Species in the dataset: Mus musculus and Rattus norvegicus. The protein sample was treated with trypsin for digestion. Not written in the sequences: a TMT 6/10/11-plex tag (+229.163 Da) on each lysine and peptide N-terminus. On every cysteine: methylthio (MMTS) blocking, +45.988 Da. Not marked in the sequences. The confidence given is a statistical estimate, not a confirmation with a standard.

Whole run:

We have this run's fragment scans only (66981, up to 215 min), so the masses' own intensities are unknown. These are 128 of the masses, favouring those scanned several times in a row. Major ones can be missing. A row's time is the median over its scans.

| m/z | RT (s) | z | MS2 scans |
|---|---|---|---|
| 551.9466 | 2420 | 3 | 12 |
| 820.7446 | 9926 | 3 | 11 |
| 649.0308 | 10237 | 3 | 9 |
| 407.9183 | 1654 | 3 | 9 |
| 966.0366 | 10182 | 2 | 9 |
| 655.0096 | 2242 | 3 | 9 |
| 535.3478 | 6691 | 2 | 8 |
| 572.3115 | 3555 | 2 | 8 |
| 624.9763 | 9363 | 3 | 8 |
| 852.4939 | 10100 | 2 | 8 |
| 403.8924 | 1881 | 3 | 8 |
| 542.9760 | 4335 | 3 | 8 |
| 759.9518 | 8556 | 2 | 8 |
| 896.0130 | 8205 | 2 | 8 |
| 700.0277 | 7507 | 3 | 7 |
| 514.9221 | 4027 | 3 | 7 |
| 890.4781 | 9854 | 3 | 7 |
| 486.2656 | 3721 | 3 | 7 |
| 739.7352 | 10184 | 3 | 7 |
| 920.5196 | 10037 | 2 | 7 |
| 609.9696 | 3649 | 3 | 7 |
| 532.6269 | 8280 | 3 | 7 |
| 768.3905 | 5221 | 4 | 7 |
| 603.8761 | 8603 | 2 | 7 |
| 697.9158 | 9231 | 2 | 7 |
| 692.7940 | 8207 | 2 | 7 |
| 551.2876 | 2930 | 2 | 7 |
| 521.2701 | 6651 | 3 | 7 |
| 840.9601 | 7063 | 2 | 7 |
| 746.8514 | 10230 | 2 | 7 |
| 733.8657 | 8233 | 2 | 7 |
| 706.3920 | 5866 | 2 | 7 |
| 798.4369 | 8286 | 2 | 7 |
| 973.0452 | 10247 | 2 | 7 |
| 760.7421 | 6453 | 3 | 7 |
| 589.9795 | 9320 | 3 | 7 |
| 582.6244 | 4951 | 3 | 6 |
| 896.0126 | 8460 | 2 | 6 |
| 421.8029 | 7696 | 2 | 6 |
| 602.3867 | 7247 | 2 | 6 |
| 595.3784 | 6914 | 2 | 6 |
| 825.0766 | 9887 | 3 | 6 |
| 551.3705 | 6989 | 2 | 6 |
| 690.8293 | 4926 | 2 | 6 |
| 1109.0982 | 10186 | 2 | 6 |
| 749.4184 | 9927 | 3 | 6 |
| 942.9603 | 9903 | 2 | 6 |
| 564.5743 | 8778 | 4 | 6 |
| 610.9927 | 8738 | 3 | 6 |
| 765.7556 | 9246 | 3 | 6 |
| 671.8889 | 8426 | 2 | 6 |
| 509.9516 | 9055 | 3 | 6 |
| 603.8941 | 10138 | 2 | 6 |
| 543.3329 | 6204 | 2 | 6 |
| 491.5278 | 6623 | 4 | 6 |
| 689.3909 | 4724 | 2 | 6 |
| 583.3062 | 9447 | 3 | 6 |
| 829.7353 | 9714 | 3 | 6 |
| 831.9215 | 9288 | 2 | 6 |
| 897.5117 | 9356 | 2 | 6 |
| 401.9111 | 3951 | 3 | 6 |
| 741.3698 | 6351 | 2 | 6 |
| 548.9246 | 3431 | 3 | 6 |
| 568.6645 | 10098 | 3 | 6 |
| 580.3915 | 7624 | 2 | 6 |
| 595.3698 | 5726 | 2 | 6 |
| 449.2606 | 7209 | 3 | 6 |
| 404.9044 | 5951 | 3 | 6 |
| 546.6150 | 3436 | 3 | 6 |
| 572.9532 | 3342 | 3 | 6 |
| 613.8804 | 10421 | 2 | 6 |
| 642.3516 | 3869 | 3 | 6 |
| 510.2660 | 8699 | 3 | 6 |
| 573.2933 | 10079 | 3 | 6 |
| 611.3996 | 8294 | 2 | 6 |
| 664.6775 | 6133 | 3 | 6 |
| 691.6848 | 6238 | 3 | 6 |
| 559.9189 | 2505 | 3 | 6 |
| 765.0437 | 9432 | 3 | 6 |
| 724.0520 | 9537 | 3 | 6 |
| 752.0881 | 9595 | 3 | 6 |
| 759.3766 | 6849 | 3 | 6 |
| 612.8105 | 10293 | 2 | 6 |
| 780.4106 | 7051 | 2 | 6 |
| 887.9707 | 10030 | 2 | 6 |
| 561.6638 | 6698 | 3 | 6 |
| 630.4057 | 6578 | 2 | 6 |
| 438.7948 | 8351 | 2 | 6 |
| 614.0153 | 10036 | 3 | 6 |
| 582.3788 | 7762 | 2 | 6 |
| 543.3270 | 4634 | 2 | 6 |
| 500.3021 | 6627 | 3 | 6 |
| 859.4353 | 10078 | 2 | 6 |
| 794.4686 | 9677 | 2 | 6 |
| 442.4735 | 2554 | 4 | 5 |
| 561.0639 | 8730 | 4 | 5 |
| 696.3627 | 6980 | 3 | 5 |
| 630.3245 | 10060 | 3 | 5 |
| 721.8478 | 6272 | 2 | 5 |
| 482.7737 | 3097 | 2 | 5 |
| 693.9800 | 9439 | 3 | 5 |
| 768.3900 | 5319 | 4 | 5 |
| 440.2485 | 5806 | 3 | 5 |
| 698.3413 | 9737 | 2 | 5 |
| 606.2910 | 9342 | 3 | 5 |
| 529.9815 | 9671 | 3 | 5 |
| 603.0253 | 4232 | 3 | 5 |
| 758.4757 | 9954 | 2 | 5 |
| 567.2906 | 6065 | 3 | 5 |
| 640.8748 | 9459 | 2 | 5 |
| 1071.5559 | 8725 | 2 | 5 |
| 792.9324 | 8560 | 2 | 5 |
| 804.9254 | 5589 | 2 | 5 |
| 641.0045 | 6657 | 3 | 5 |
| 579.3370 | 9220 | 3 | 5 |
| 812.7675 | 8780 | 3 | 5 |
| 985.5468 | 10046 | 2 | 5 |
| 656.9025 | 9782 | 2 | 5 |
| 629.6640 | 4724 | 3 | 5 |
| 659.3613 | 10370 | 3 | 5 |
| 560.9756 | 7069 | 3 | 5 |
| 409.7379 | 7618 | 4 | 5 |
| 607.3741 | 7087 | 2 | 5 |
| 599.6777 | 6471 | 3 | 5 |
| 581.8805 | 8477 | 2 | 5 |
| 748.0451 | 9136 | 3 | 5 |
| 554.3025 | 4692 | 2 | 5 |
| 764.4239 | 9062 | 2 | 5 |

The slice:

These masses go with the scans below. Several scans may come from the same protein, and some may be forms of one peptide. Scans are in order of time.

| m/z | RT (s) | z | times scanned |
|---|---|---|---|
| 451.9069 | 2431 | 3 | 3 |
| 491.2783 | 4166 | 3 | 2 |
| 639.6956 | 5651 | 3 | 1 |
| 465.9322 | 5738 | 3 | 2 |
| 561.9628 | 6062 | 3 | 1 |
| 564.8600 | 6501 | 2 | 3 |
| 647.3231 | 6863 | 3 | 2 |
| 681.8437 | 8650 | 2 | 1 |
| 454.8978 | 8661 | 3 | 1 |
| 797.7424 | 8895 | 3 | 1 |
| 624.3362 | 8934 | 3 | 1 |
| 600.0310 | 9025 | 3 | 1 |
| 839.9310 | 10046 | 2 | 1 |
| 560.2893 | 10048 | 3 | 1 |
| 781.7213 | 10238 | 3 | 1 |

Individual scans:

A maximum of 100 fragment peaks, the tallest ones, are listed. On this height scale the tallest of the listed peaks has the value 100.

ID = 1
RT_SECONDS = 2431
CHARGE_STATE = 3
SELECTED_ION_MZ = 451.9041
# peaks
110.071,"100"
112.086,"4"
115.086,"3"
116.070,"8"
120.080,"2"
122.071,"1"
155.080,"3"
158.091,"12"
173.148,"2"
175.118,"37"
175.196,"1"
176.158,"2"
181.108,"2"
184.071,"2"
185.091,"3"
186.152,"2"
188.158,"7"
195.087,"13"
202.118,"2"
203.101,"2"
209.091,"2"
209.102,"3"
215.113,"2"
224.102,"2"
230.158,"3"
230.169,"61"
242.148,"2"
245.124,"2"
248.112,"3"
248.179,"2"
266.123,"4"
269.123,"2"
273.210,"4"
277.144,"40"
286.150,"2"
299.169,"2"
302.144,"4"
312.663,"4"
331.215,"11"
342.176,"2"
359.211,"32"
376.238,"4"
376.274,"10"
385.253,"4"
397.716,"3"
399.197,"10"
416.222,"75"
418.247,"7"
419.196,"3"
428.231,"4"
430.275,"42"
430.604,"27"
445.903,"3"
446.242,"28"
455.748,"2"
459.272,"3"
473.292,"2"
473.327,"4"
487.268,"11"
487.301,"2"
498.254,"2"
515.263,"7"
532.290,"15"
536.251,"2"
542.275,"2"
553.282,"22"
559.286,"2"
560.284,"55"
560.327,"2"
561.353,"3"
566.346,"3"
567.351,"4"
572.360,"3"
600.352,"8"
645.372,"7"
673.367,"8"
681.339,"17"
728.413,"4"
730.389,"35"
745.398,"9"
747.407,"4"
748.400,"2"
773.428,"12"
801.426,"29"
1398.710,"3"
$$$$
ID: ESNLGAHGPSR (0.99)
Identified fragments:
imm H 110.071
imm R-17 112.086
int GP 155.080
y1-17 158.091
y1 175.118
int AH-28 181.108
int PS 185.091
int HG 195.087
int AH 209.102
intact tag 230.169
int LGA 242.148
y2-17 245.124
int GAH 266.123
y5(2+) 277.144
y6(2+) 312.663
a1 331.215
y3-17 342.176
b1 359.211
y8(2+) 397.716
y4-17 399.197
y4 416.222
a2 418.247
b2-18 428.231
p-18(3+) 445.903
b2 446.242
b8(2+) 498.254
a3 532.290
y5-17 536.251
b3-18 542.275
y5 553.282
b3 560.284
a4 645.372
b4 673.367
y7 681.339
b5 730.389
a6 773.428
b6 801.426

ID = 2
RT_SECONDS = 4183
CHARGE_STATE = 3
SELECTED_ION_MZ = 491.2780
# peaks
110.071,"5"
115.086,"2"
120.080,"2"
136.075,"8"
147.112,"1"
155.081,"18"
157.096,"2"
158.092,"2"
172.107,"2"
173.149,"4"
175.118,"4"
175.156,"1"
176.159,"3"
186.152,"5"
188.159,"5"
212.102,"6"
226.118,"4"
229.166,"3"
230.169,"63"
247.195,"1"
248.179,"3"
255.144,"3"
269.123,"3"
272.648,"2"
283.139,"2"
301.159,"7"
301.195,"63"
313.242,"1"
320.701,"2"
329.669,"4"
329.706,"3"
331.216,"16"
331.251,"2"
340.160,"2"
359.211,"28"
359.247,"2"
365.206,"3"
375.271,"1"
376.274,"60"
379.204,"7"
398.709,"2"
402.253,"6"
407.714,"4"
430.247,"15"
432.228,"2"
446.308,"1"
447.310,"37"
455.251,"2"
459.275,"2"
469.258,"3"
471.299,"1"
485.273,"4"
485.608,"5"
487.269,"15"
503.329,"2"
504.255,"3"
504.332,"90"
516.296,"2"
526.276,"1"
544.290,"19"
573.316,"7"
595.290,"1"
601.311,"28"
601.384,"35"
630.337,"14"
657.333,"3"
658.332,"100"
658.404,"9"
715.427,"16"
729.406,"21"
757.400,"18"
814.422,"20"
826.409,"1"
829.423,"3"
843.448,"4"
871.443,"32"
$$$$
ID: EAGGGGVGGPGAK (0.99)
Identified fragments:
int GP 155.081
int GV 157.096
int GGP 212.102
int PGA 226.118
intact tag 230.169
int GGPG 269.123
int GPGA 283.139
y4(2+) 301.195
y5(2+) 329.706
a1 331.216
b1 359.211
y1-17 359.247
y1 376.274
a2 402.253
b2 430.247
y2 447.310
a3 459.275
b3-18 469.258
p-18(3+) 485.273
p-18(3+) iso1 485.608
b3 487.269
y3 504.332
a4 516.296
b4-18 526.276
b4 544.290
a5 573.316
b5 601.311
y4 601.384
a6 630.337
b6 658.332
y5 658.404
y6 715.427
a7 729.406
b7 757.400
b8 814.422
a9 843.448
b9 871.443

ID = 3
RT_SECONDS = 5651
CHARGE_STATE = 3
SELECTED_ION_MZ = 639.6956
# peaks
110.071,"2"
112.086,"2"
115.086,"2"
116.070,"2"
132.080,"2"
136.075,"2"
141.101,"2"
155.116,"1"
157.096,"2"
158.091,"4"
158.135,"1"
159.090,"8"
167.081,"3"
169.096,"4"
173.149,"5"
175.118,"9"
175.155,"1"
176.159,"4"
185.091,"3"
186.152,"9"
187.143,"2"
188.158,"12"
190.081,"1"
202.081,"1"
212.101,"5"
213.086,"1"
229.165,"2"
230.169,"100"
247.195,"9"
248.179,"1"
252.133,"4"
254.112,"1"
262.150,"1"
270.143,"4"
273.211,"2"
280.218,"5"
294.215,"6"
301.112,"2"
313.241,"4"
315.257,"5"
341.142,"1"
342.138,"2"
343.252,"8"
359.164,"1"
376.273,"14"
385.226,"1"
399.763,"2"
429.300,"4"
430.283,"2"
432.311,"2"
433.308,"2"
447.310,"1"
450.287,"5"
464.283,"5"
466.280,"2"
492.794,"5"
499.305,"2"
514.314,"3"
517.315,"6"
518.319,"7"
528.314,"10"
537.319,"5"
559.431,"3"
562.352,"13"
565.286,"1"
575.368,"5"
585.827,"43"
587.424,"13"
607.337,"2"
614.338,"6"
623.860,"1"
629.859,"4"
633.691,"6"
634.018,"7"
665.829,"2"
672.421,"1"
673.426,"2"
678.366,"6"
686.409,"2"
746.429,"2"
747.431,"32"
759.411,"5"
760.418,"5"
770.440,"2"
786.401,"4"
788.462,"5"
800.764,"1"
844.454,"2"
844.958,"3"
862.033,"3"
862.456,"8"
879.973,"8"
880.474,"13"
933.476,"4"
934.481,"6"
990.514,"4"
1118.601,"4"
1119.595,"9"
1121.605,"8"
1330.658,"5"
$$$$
ID: KPNEGADGQWK (0.99)
Identified fragments:
imm W 159.090
intact tag 230.169
b1(2+) 294.215
int NEG 301.112
int PNE 341.142
y1 376.273
b3(2+) 399.763
b4(2+) 464.283
b5(2+) 492.794
b6(2+) 528.314
a1 559.431
y2 562.352
b7(2+) 585.827
b1 587.424
b8(2+) 614.338
p-18(3+) 633.691
p-17(3+) 634.018
y10(2+) 665.829
b9(2+) 678.366
y4 747.431
y5-18 844.454
y5 862.456
y7 990.514
y10 1330.658

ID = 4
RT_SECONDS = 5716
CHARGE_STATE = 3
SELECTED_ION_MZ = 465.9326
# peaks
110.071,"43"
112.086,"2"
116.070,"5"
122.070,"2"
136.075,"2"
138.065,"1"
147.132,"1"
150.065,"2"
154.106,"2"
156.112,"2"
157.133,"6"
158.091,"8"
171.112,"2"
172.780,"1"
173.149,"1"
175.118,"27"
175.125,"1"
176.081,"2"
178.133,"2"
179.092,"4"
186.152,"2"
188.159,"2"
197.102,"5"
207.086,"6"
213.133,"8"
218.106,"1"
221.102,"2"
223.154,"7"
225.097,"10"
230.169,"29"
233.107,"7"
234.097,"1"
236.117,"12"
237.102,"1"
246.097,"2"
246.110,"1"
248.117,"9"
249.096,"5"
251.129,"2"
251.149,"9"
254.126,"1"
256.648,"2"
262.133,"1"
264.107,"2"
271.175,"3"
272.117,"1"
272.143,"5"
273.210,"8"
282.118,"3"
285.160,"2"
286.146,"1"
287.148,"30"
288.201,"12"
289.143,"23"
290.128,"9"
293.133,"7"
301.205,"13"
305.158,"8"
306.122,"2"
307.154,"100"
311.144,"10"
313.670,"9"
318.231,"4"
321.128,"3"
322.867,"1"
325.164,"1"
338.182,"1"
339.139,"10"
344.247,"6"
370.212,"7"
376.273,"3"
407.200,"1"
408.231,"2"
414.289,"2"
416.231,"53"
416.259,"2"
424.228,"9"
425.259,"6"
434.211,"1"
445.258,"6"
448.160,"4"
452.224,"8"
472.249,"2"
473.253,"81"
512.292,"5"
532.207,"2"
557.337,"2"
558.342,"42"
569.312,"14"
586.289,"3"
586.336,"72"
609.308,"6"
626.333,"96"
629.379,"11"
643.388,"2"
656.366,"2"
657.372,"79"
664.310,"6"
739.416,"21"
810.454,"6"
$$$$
ID: ADGLALGGSHLR (0.99)
Identified fragments:
imm H 110.071
imm R-17 112.086
y1-17 158.091
int GL 171.112
y1 175.118
int SH-28 197.102
int SH-18 207.086
y3(2+) 213.133
int HL-28 223.154
int SH 225.097
intact tag 230.169
int HL 251.149
y4(2+) 256.648
int GSH-18 264.107
y2-17 271.175
a1 273.210
int GSH 282.118
y5(2+) 285.160
y2 288.201
b1 301.205
y6-17(2+) 305.158
y6(2+) 313.670
int SHL 338.182
int GGSH 339.139
y7(2+) 370.212
y3-17 408.231
b2 416.231
y3 425.259
a3 445.258
b3 473.253
y4 512.292
a4 558.342
y5 569.312
b4 586.336
y6-17 609.308
y6 626.333
a5 629.379
b5 657.372
y7 739.416
y8 810.454

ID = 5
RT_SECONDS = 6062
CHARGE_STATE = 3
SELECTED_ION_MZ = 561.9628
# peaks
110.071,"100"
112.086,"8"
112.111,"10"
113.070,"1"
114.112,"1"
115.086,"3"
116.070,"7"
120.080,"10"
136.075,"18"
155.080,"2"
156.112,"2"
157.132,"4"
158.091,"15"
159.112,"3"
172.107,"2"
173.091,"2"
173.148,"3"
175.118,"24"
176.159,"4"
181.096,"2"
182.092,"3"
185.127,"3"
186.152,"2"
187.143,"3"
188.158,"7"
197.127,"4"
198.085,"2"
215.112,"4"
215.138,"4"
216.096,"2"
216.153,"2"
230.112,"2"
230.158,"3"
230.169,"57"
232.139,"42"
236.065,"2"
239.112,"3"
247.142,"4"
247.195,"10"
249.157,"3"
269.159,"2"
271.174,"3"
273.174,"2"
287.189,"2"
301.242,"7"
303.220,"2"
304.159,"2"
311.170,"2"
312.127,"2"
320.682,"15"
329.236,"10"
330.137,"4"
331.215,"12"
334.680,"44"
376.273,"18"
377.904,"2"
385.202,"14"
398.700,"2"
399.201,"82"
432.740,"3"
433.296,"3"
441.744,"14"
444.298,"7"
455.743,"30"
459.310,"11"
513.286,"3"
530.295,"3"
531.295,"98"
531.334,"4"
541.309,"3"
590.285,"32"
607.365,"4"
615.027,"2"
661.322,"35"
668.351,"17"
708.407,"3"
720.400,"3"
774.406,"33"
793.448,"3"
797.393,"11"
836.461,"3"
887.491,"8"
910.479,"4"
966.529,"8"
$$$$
ID: VSDHEILAGSVDGR (0.99)
Identified fragments:
imm H 110.071
imm R-17 112.086
int LA-28 157.132
y1-17 158.091
y1 175.118
int LA 185.127
int AGS-18 198.085
y2-17 215.112
int AGS 216.096
intact tag 230.169
y2 232.139
a1 301.242
b1 329.236
y3-17 330.137
b4(2+) 334.680
y11(3+) 385.202
b5(2+) 399.201
b6(2+) 455.743
b3-18 513.286
b3 531.295
y6 590.285
y7 661.322
b4 668.351
y8 774.406
b5 797.393
y9 887.491
b6 910.479

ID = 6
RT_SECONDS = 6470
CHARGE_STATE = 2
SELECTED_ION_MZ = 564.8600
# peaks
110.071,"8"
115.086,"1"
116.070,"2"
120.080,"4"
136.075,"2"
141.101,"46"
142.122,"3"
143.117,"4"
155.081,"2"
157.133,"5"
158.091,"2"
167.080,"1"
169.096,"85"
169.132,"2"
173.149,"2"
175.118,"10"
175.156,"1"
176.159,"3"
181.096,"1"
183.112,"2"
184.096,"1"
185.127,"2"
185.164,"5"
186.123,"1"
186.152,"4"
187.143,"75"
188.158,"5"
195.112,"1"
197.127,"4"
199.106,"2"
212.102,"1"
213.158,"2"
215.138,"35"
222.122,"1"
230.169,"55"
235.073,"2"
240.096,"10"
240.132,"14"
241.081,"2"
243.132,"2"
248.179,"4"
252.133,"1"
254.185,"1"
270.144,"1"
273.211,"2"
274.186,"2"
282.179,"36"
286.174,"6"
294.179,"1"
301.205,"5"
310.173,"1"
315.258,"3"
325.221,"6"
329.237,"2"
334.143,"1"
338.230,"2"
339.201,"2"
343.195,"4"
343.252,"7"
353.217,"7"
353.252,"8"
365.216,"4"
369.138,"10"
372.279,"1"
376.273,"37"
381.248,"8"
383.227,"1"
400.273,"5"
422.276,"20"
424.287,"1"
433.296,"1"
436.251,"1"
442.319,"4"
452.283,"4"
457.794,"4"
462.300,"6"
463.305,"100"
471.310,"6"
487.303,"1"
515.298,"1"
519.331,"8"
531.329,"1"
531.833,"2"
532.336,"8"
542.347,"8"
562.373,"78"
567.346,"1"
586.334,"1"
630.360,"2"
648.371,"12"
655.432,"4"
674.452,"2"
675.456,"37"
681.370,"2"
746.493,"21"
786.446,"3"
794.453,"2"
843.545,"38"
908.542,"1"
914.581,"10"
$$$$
ID: unknown

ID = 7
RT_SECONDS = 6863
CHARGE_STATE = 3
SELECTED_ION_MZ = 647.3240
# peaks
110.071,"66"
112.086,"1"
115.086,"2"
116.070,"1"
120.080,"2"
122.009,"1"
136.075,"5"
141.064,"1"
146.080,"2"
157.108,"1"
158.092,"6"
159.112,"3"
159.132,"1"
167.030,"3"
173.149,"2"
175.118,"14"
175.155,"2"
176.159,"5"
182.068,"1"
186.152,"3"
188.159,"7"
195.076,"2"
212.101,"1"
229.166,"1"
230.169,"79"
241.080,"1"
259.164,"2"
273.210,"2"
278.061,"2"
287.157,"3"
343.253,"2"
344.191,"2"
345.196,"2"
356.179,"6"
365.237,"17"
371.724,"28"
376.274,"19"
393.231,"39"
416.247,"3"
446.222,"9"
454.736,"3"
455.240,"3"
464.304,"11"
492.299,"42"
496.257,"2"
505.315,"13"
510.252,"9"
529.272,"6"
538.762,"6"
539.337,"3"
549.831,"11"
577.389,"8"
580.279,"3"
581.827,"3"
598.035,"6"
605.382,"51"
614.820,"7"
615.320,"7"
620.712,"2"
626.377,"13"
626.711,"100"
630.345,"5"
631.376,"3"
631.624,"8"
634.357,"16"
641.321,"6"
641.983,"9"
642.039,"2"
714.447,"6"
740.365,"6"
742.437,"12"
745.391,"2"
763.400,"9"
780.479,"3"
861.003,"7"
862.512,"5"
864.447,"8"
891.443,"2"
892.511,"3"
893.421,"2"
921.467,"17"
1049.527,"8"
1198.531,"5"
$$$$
ID: YVLHCQGTEEEK (0.99)
Identified fragments:
imm H 110.071
imm Y 136.075
intact tag 230.169
int CQ 278.061
a1 365.237
b4(2+) 371.724
y1 376.274
b1 393.231
b5(2+) 446.222
a2 464.304
b2 492.299
y2 505.315
b6(2+) 510.252
b7(2+) 538.762
a3 577.389
b8-18(2+) 580.279
b3 605.382
y3 634.357
p-18(3+) 641.321
a4 714.447
b4 742.437
y4-18 745.391
y4 763.400
y5 864.447
b5 891.443
y6 921.467
y7 1049.527
y8 1198.531

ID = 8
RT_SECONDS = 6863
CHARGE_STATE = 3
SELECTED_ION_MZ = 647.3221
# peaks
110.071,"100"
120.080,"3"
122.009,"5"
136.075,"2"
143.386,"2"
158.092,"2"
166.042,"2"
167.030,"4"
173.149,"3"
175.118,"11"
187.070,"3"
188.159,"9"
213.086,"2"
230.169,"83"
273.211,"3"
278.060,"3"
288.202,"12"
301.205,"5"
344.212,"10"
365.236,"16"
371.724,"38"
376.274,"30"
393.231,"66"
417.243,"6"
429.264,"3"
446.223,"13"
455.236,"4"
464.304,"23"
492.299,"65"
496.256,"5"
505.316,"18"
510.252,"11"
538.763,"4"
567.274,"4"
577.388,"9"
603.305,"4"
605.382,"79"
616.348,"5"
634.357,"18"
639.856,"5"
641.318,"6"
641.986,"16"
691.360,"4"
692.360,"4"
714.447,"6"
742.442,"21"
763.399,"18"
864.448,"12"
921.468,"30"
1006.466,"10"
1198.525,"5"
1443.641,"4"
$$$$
The same precursor as scan 7 and at about the same time. Recurring here: scan 7's b7(2+), y1, y2, y3, y4, y5, y6 and y8.
ID: YVLHCQGTEEEK (0.99)
Identified fragments:
imm H 110.071
imm Y 136.075
intact tag 230.169
int CQ 278.060
a1 365.236
b4(2+) 371.724
y1 376.274
b1 393.231
b5(2+) 446.223
a2 464.304
b2 492.299
y2 505.316
b6(2+) 510.252
b7(2+) 538.763
a3 577.388
b3 605.382
y3-18 616.348
y3 634.357
p-18(3+) 641.318
a4 714.447
b4 742.442
y4 763.399
y5 864.448
y6 921.468
y8 1198.525

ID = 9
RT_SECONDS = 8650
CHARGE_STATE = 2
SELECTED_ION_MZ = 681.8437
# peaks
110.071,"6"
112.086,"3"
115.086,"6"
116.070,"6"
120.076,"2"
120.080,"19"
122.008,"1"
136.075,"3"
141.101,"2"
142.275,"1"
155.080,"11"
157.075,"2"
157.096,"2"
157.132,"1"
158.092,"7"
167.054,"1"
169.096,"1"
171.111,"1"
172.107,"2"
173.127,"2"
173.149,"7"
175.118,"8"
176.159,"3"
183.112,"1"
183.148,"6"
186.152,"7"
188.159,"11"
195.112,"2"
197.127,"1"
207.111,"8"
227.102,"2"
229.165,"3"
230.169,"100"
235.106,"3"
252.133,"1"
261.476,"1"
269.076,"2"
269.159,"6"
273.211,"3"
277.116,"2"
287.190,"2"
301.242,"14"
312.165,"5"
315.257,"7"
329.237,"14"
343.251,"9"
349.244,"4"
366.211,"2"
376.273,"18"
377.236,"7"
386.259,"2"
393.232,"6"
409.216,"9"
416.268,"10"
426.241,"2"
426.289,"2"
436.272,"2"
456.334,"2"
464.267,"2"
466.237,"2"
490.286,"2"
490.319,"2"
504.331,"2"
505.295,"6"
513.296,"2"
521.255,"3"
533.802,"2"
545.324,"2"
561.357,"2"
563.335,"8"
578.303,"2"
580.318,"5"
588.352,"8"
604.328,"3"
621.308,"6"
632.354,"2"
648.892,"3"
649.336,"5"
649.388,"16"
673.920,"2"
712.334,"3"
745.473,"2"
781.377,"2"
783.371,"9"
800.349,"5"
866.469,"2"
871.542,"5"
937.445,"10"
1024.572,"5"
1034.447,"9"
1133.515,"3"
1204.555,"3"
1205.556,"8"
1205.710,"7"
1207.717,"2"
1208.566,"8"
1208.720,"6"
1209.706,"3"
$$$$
ID: VSFCAPGPPGR (0.99)
Identified fragments:
imm R-17 112.086
imm F 120.080
y1-17 158.092
y1 175.118
intact tag 230.169
int PGP 252.133
a1 301.242
y3-17 312.165
b1 329.237
y4-17 409.216
b2 416.268
y4 426.241
y5-17 466.237
b3-18 545.324
b3 563.335
y6 580.318
b4 712.334
b5 783.371
y8 800.349
b7 937.445
y10 1034.447

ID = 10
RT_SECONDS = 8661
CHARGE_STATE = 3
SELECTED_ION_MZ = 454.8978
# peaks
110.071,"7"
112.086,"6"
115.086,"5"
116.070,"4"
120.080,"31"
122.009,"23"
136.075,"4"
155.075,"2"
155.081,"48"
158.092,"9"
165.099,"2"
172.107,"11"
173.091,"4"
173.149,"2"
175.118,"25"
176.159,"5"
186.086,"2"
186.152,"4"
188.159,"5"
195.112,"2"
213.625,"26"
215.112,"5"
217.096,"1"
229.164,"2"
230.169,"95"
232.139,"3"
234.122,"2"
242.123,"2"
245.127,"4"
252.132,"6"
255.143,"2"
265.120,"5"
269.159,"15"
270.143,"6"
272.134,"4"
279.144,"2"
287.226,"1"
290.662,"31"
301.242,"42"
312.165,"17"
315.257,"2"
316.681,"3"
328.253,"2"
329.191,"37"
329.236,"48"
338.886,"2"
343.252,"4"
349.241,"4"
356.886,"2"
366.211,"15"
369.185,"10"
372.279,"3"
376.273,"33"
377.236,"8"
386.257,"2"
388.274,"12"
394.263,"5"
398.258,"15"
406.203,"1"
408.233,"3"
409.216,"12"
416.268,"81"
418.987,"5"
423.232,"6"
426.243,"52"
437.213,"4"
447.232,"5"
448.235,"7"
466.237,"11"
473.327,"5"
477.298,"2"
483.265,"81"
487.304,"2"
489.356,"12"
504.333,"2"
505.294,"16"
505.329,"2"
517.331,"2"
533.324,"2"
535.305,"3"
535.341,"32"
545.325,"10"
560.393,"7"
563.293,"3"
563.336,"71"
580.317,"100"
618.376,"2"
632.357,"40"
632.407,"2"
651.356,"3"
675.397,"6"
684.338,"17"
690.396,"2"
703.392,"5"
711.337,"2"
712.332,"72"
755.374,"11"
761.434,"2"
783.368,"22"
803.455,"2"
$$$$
Same neutral mass as scan 9, in a different charge state and at about the same time. Shared peaks include that scan's b1, b2, b3, b4, b5, y1, y4 and y6.
ID: VSFCAPGPPGR (0.99)
Identified fragments:
imm R-17 112.086
imm F 120.080
int PG 155.081
y1-17 158.092
y3(2+) 165.099
y1 175.118
int PP 195.112
y4(2+) 213.625
y2-17 215.112
intact tag 230.169
y2 232.139
int PGP 252.132
y6(2+) 290.662
a1 301.242
y3-17 312.165
y3 329.191
b1 329.236
a2 388.274
b2-18 398.258
int PGPPG 406.203
y4-18 408.233
y4-17 409.216
b2 416.268
y4 426.243
y5-17 466.237
y5 483.265
a3 535.341
b3-18 545.325
y6-17 563.293
b3 563.336
y6 580.317
y7 651.356
a4 684.338
b4 712.332
a5 755.374
b5 783.368

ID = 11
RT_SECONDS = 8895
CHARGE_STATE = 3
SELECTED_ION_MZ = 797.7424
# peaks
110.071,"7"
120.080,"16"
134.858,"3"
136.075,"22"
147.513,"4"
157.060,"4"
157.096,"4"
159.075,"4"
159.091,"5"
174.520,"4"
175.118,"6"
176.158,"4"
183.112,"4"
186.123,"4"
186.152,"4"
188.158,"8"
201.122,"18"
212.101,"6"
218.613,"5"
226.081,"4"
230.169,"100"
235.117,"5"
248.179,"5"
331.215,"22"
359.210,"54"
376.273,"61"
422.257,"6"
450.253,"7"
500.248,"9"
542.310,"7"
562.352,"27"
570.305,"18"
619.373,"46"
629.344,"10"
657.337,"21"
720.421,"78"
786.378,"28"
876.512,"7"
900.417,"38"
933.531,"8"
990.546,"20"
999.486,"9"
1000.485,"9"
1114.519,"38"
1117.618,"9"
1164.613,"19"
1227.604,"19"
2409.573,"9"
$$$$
ID: EPNSENVDISSGGGVTGWK (0.99)
Identified fragments:
int GV 157.096
int TG 159.075
imm W 159.091
int IS-18 183.112
int IS 201.122
int PN 212.101
intact tag 230.169
a1 331.215
b1 359.210
y1 376.273
a3 542.310
y2 562.352
b3 570.305
y3 619.373
a4 629.344
b4 657.337
y4 720.421
b5 786.378
y6 876.512
b6 900.417
y7 933.531
y8 990.546
b7 999.486
b7 iso1 1000.485
b8 1114.519
y10 1164.613
b9 1227.604

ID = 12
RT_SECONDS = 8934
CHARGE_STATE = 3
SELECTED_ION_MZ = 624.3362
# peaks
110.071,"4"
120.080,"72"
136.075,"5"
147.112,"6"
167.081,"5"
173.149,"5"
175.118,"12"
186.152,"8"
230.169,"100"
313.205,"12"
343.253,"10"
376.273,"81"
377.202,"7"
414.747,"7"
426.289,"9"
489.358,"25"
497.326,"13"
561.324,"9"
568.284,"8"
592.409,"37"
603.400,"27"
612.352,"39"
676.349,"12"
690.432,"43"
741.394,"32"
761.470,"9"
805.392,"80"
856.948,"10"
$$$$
ID: M(+15.99)LADEFGTASNIK (0.99)
Identified fragments:
imm F 120.080
intact tag 230.169
y1 376.273
b1 377.202
b2-64 426.289
y2 489.358
b3-64 497.326
b3 561.324
y3 603.400
b4-64 612.352
b4 676.349
y4 690.432
b5-64 741.394
y5 761.470
b5 805.392

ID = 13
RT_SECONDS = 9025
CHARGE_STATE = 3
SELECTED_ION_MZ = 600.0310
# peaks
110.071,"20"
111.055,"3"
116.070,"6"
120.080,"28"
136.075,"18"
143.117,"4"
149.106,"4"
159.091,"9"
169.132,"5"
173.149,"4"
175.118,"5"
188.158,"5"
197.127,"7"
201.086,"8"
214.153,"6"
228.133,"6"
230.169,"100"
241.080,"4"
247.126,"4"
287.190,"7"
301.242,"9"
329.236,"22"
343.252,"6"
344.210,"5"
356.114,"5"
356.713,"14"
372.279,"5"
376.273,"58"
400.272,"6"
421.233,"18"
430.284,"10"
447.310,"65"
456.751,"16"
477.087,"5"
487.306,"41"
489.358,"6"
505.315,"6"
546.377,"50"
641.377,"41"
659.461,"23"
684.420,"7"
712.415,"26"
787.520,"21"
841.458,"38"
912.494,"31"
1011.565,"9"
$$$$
ID: VTGPGAEAVQIVAK (0.99)
Identified fragments:
int AE 201.086
int VQ 228.133
intact tag 230.169
a1 301.242
b1 329.236
y1 376.273
b2 430.284
y2 447.310
b3 487.306
y3 546.377
b5 641.377
y4 659.461
a6 684.420
b6 712.415
y5 787.520
b7 841.458
b8 912.494
b9 1011.565

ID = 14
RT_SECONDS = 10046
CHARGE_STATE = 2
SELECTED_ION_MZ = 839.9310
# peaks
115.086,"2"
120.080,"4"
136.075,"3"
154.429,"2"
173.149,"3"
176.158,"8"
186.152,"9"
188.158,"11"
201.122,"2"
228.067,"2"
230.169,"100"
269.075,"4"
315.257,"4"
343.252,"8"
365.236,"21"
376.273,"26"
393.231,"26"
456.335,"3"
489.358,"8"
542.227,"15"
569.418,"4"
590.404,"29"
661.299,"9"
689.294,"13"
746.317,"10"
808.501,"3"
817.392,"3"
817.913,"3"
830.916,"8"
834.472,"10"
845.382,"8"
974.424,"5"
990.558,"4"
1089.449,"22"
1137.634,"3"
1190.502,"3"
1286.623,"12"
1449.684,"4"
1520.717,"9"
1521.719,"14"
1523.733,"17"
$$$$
ID: YCFGVEDTLK (0.99)
Identified fragments:
imm F 120.080
imm Y 136.075
intact tag 230.169
a1 365.236
y1 376.273
b1 393.231
y2 489.358
b2 542.227
y3 590.404
a3 661.299
b3 689.294
b4 746.317
a5 817.392
p-18(2+) 830.916
y5 834.472
b5 845.382
b6 974.424
y7 990.558
b7 1089.449
y8 1137.634
b8 1190.502
y9 1286.623

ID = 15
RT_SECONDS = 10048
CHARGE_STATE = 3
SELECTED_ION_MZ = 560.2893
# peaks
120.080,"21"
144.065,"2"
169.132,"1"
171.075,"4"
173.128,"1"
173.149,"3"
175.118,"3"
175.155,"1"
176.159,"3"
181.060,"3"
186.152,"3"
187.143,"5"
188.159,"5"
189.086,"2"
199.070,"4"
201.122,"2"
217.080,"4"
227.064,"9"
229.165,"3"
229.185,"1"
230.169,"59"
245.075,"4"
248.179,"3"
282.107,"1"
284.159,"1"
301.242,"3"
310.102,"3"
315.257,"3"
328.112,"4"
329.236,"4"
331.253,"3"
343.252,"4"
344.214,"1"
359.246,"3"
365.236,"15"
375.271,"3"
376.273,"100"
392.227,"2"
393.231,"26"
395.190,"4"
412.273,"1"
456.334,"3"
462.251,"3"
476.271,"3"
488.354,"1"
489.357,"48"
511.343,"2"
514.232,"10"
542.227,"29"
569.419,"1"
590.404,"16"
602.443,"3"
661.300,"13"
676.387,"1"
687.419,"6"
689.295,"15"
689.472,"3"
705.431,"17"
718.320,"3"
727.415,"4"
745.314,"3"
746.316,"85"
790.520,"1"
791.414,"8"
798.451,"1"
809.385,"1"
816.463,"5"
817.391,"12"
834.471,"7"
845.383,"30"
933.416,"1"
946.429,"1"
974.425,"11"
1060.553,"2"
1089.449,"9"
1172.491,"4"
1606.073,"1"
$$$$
Same neutral mass as scan 14, at another charge and at about the same time. Shared peaks include that scan's b4, b5, b6, b7, y1, y2, y3 and y5.
ID: YCFGVEDTLK (0.99)
Identified fragments:
imm F 120.080
int DT-28 189.086
int DT-18 199.070
int DT 217.080
int ED-18 227.064
intact tag 230.169
int ED 245.075
y4-18(2+) 344.214
y1-17 359.246
a1 365.236
y1 376.273
b1 393.231
y2 489.357
a2 514.232
b2 542.227
y3 590.404
a3 661.300
y4-18 687.419
b3 689.295
y4 705.431
a4 718.320
b4 746.316
y5-18 816.463
a5 817.391
y5 834.471
b5 845.383
a6 946.429
b6 974.425
b7 1089.449
b8-18 1172.491

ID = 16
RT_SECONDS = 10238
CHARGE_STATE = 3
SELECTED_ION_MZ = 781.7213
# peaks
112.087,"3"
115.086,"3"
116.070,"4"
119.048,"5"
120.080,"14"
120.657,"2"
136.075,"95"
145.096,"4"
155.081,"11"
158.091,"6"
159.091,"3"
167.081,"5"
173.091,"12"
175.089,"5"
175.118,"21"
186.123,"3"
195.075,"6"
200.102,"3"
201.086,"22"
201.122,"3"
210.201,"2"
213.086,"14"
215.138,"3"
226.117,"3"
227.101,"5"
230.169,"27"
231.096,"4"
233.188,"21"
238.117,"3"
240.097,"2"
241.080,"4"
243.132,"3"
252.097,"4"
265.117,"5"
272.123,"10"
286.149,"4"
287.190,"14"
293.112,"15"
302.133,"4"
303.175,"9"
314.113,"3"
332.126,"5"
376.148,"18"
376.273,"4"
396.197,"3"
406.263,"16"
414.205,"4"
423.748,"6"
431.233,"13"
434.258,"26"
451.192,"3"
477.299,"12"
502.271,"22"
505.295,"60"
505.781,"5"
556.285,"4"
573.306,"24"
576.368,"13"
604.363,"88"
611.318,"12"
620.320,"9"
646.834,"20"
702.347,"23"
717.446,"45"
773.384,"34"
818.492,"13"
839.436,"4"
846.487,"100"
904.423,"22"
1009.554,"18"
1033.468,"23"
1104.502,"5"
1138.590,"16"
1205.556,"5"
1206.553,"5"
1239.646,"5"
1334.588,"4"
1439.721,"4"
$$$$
ID: GFAVLEYETAEMAEAAQQR (0.99)
Identified fragments:
imm R-17 112.087
imm F 120.080
imm Y 136.075
int TA-28 145.096
int TA-18 155.081
y1-17 158.091
int TA 173.091
y1 175.118
int AQ 200.102
int AE 201.086
int ET-18 213.086
int LE-28 215.138
intact tag 230.169
int ET 231.096
int LE 243.132
int EY-28 265.117
int AEA 272.123
y2-17 286.149
b1 287.190
int EY 293.112
int ETA 302.133
y2 303.175
int AEM-18 314.113
int AEM 332.126
a2 406.263
y3-17 414.205
y3 431.233
b2 434.258
a3 477.299
y4 502.271
b3 505.295
y5-17 556.285
y5 573.306
a4 576.368
b4 604.363
y6 702.347
b5 717.446
y7 773.384
a6 818.492
b6 846.487
y8 904.423
b7 1009.554
y9 1033.468
y10 1104.502
b8 1138.590
y11 1205.556
y11 iso1 1206.553
b9 1239.646
y12 1334.588
b11 1439.721

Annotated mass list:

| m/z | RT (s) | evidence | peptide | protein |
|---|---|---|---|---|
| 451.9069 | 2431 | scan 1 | ESNLGAHGPSR | Raver1 |
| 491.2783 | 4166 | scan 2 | EAGGGGVGGPGAK | Serbp1 |
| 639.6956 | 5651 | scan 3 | KPNEGADGQWK | Serbp1 |
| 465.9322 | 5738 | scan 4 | ADGLALGGSHLR | Raver1 |
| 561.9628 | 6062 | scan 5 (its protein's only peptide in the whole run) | VSDHEILAGSVDGR | Wdr83 (rests on one peptide) |
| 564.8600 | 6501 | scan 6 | unknown | - |
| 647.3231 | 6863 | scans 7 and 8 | YVLHCQGTEEEK | Etf1 |
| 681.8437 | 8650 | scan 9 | VSFCAPGPPGR | Raver1 |
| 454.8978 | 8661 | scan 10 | VSFCAPGPPGR | Raver1 |
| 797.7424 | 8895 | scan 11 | EPNSENVDISSGGGVTGWK | Rab10 |
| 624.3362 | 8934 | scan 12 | M(+15.99)LADEFGTASNIK | Etf1 |
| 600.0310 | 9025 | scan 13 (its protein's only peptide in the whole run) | VTGPGAEAVQIVAK | Phf21a (rests on one peptide) |
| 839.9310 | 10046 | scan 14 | YCFGVEDTLK | Etf1 |
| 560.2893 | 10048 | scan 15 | YCFGVEDTLK | Etf1 |
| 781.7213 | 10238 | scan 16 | GFAVLEYETAEMAEAAQQR | Raver1 |

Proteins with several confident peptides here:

- Scans 1, 4, 9, 10 and 16: 4 peptides of Ribonucleoprotein PTB-binding 1 (Raver1, Q5XI28, Rattus norvegicus). These scans cover residues 263-304 and 612-622 of its 748 residues.
- Scans 2 and 3: 2 peptides of SERPINE1 mRNA-binding protein 1 (Serbp1, Q6AXS5, Rattus norvegicus). These scans cover residues 40-52 and 309-319 of its 407 residues.
- Scans 7, 8, 12, 14 and 15: 3 peptides of Eukaryotic peptide chain release factor subunit 1 (Etf1, Q5U2Q7, Rattus norvegicus). These scans cover residues 51-63, 301-310 and 331-342 of its 437 residues.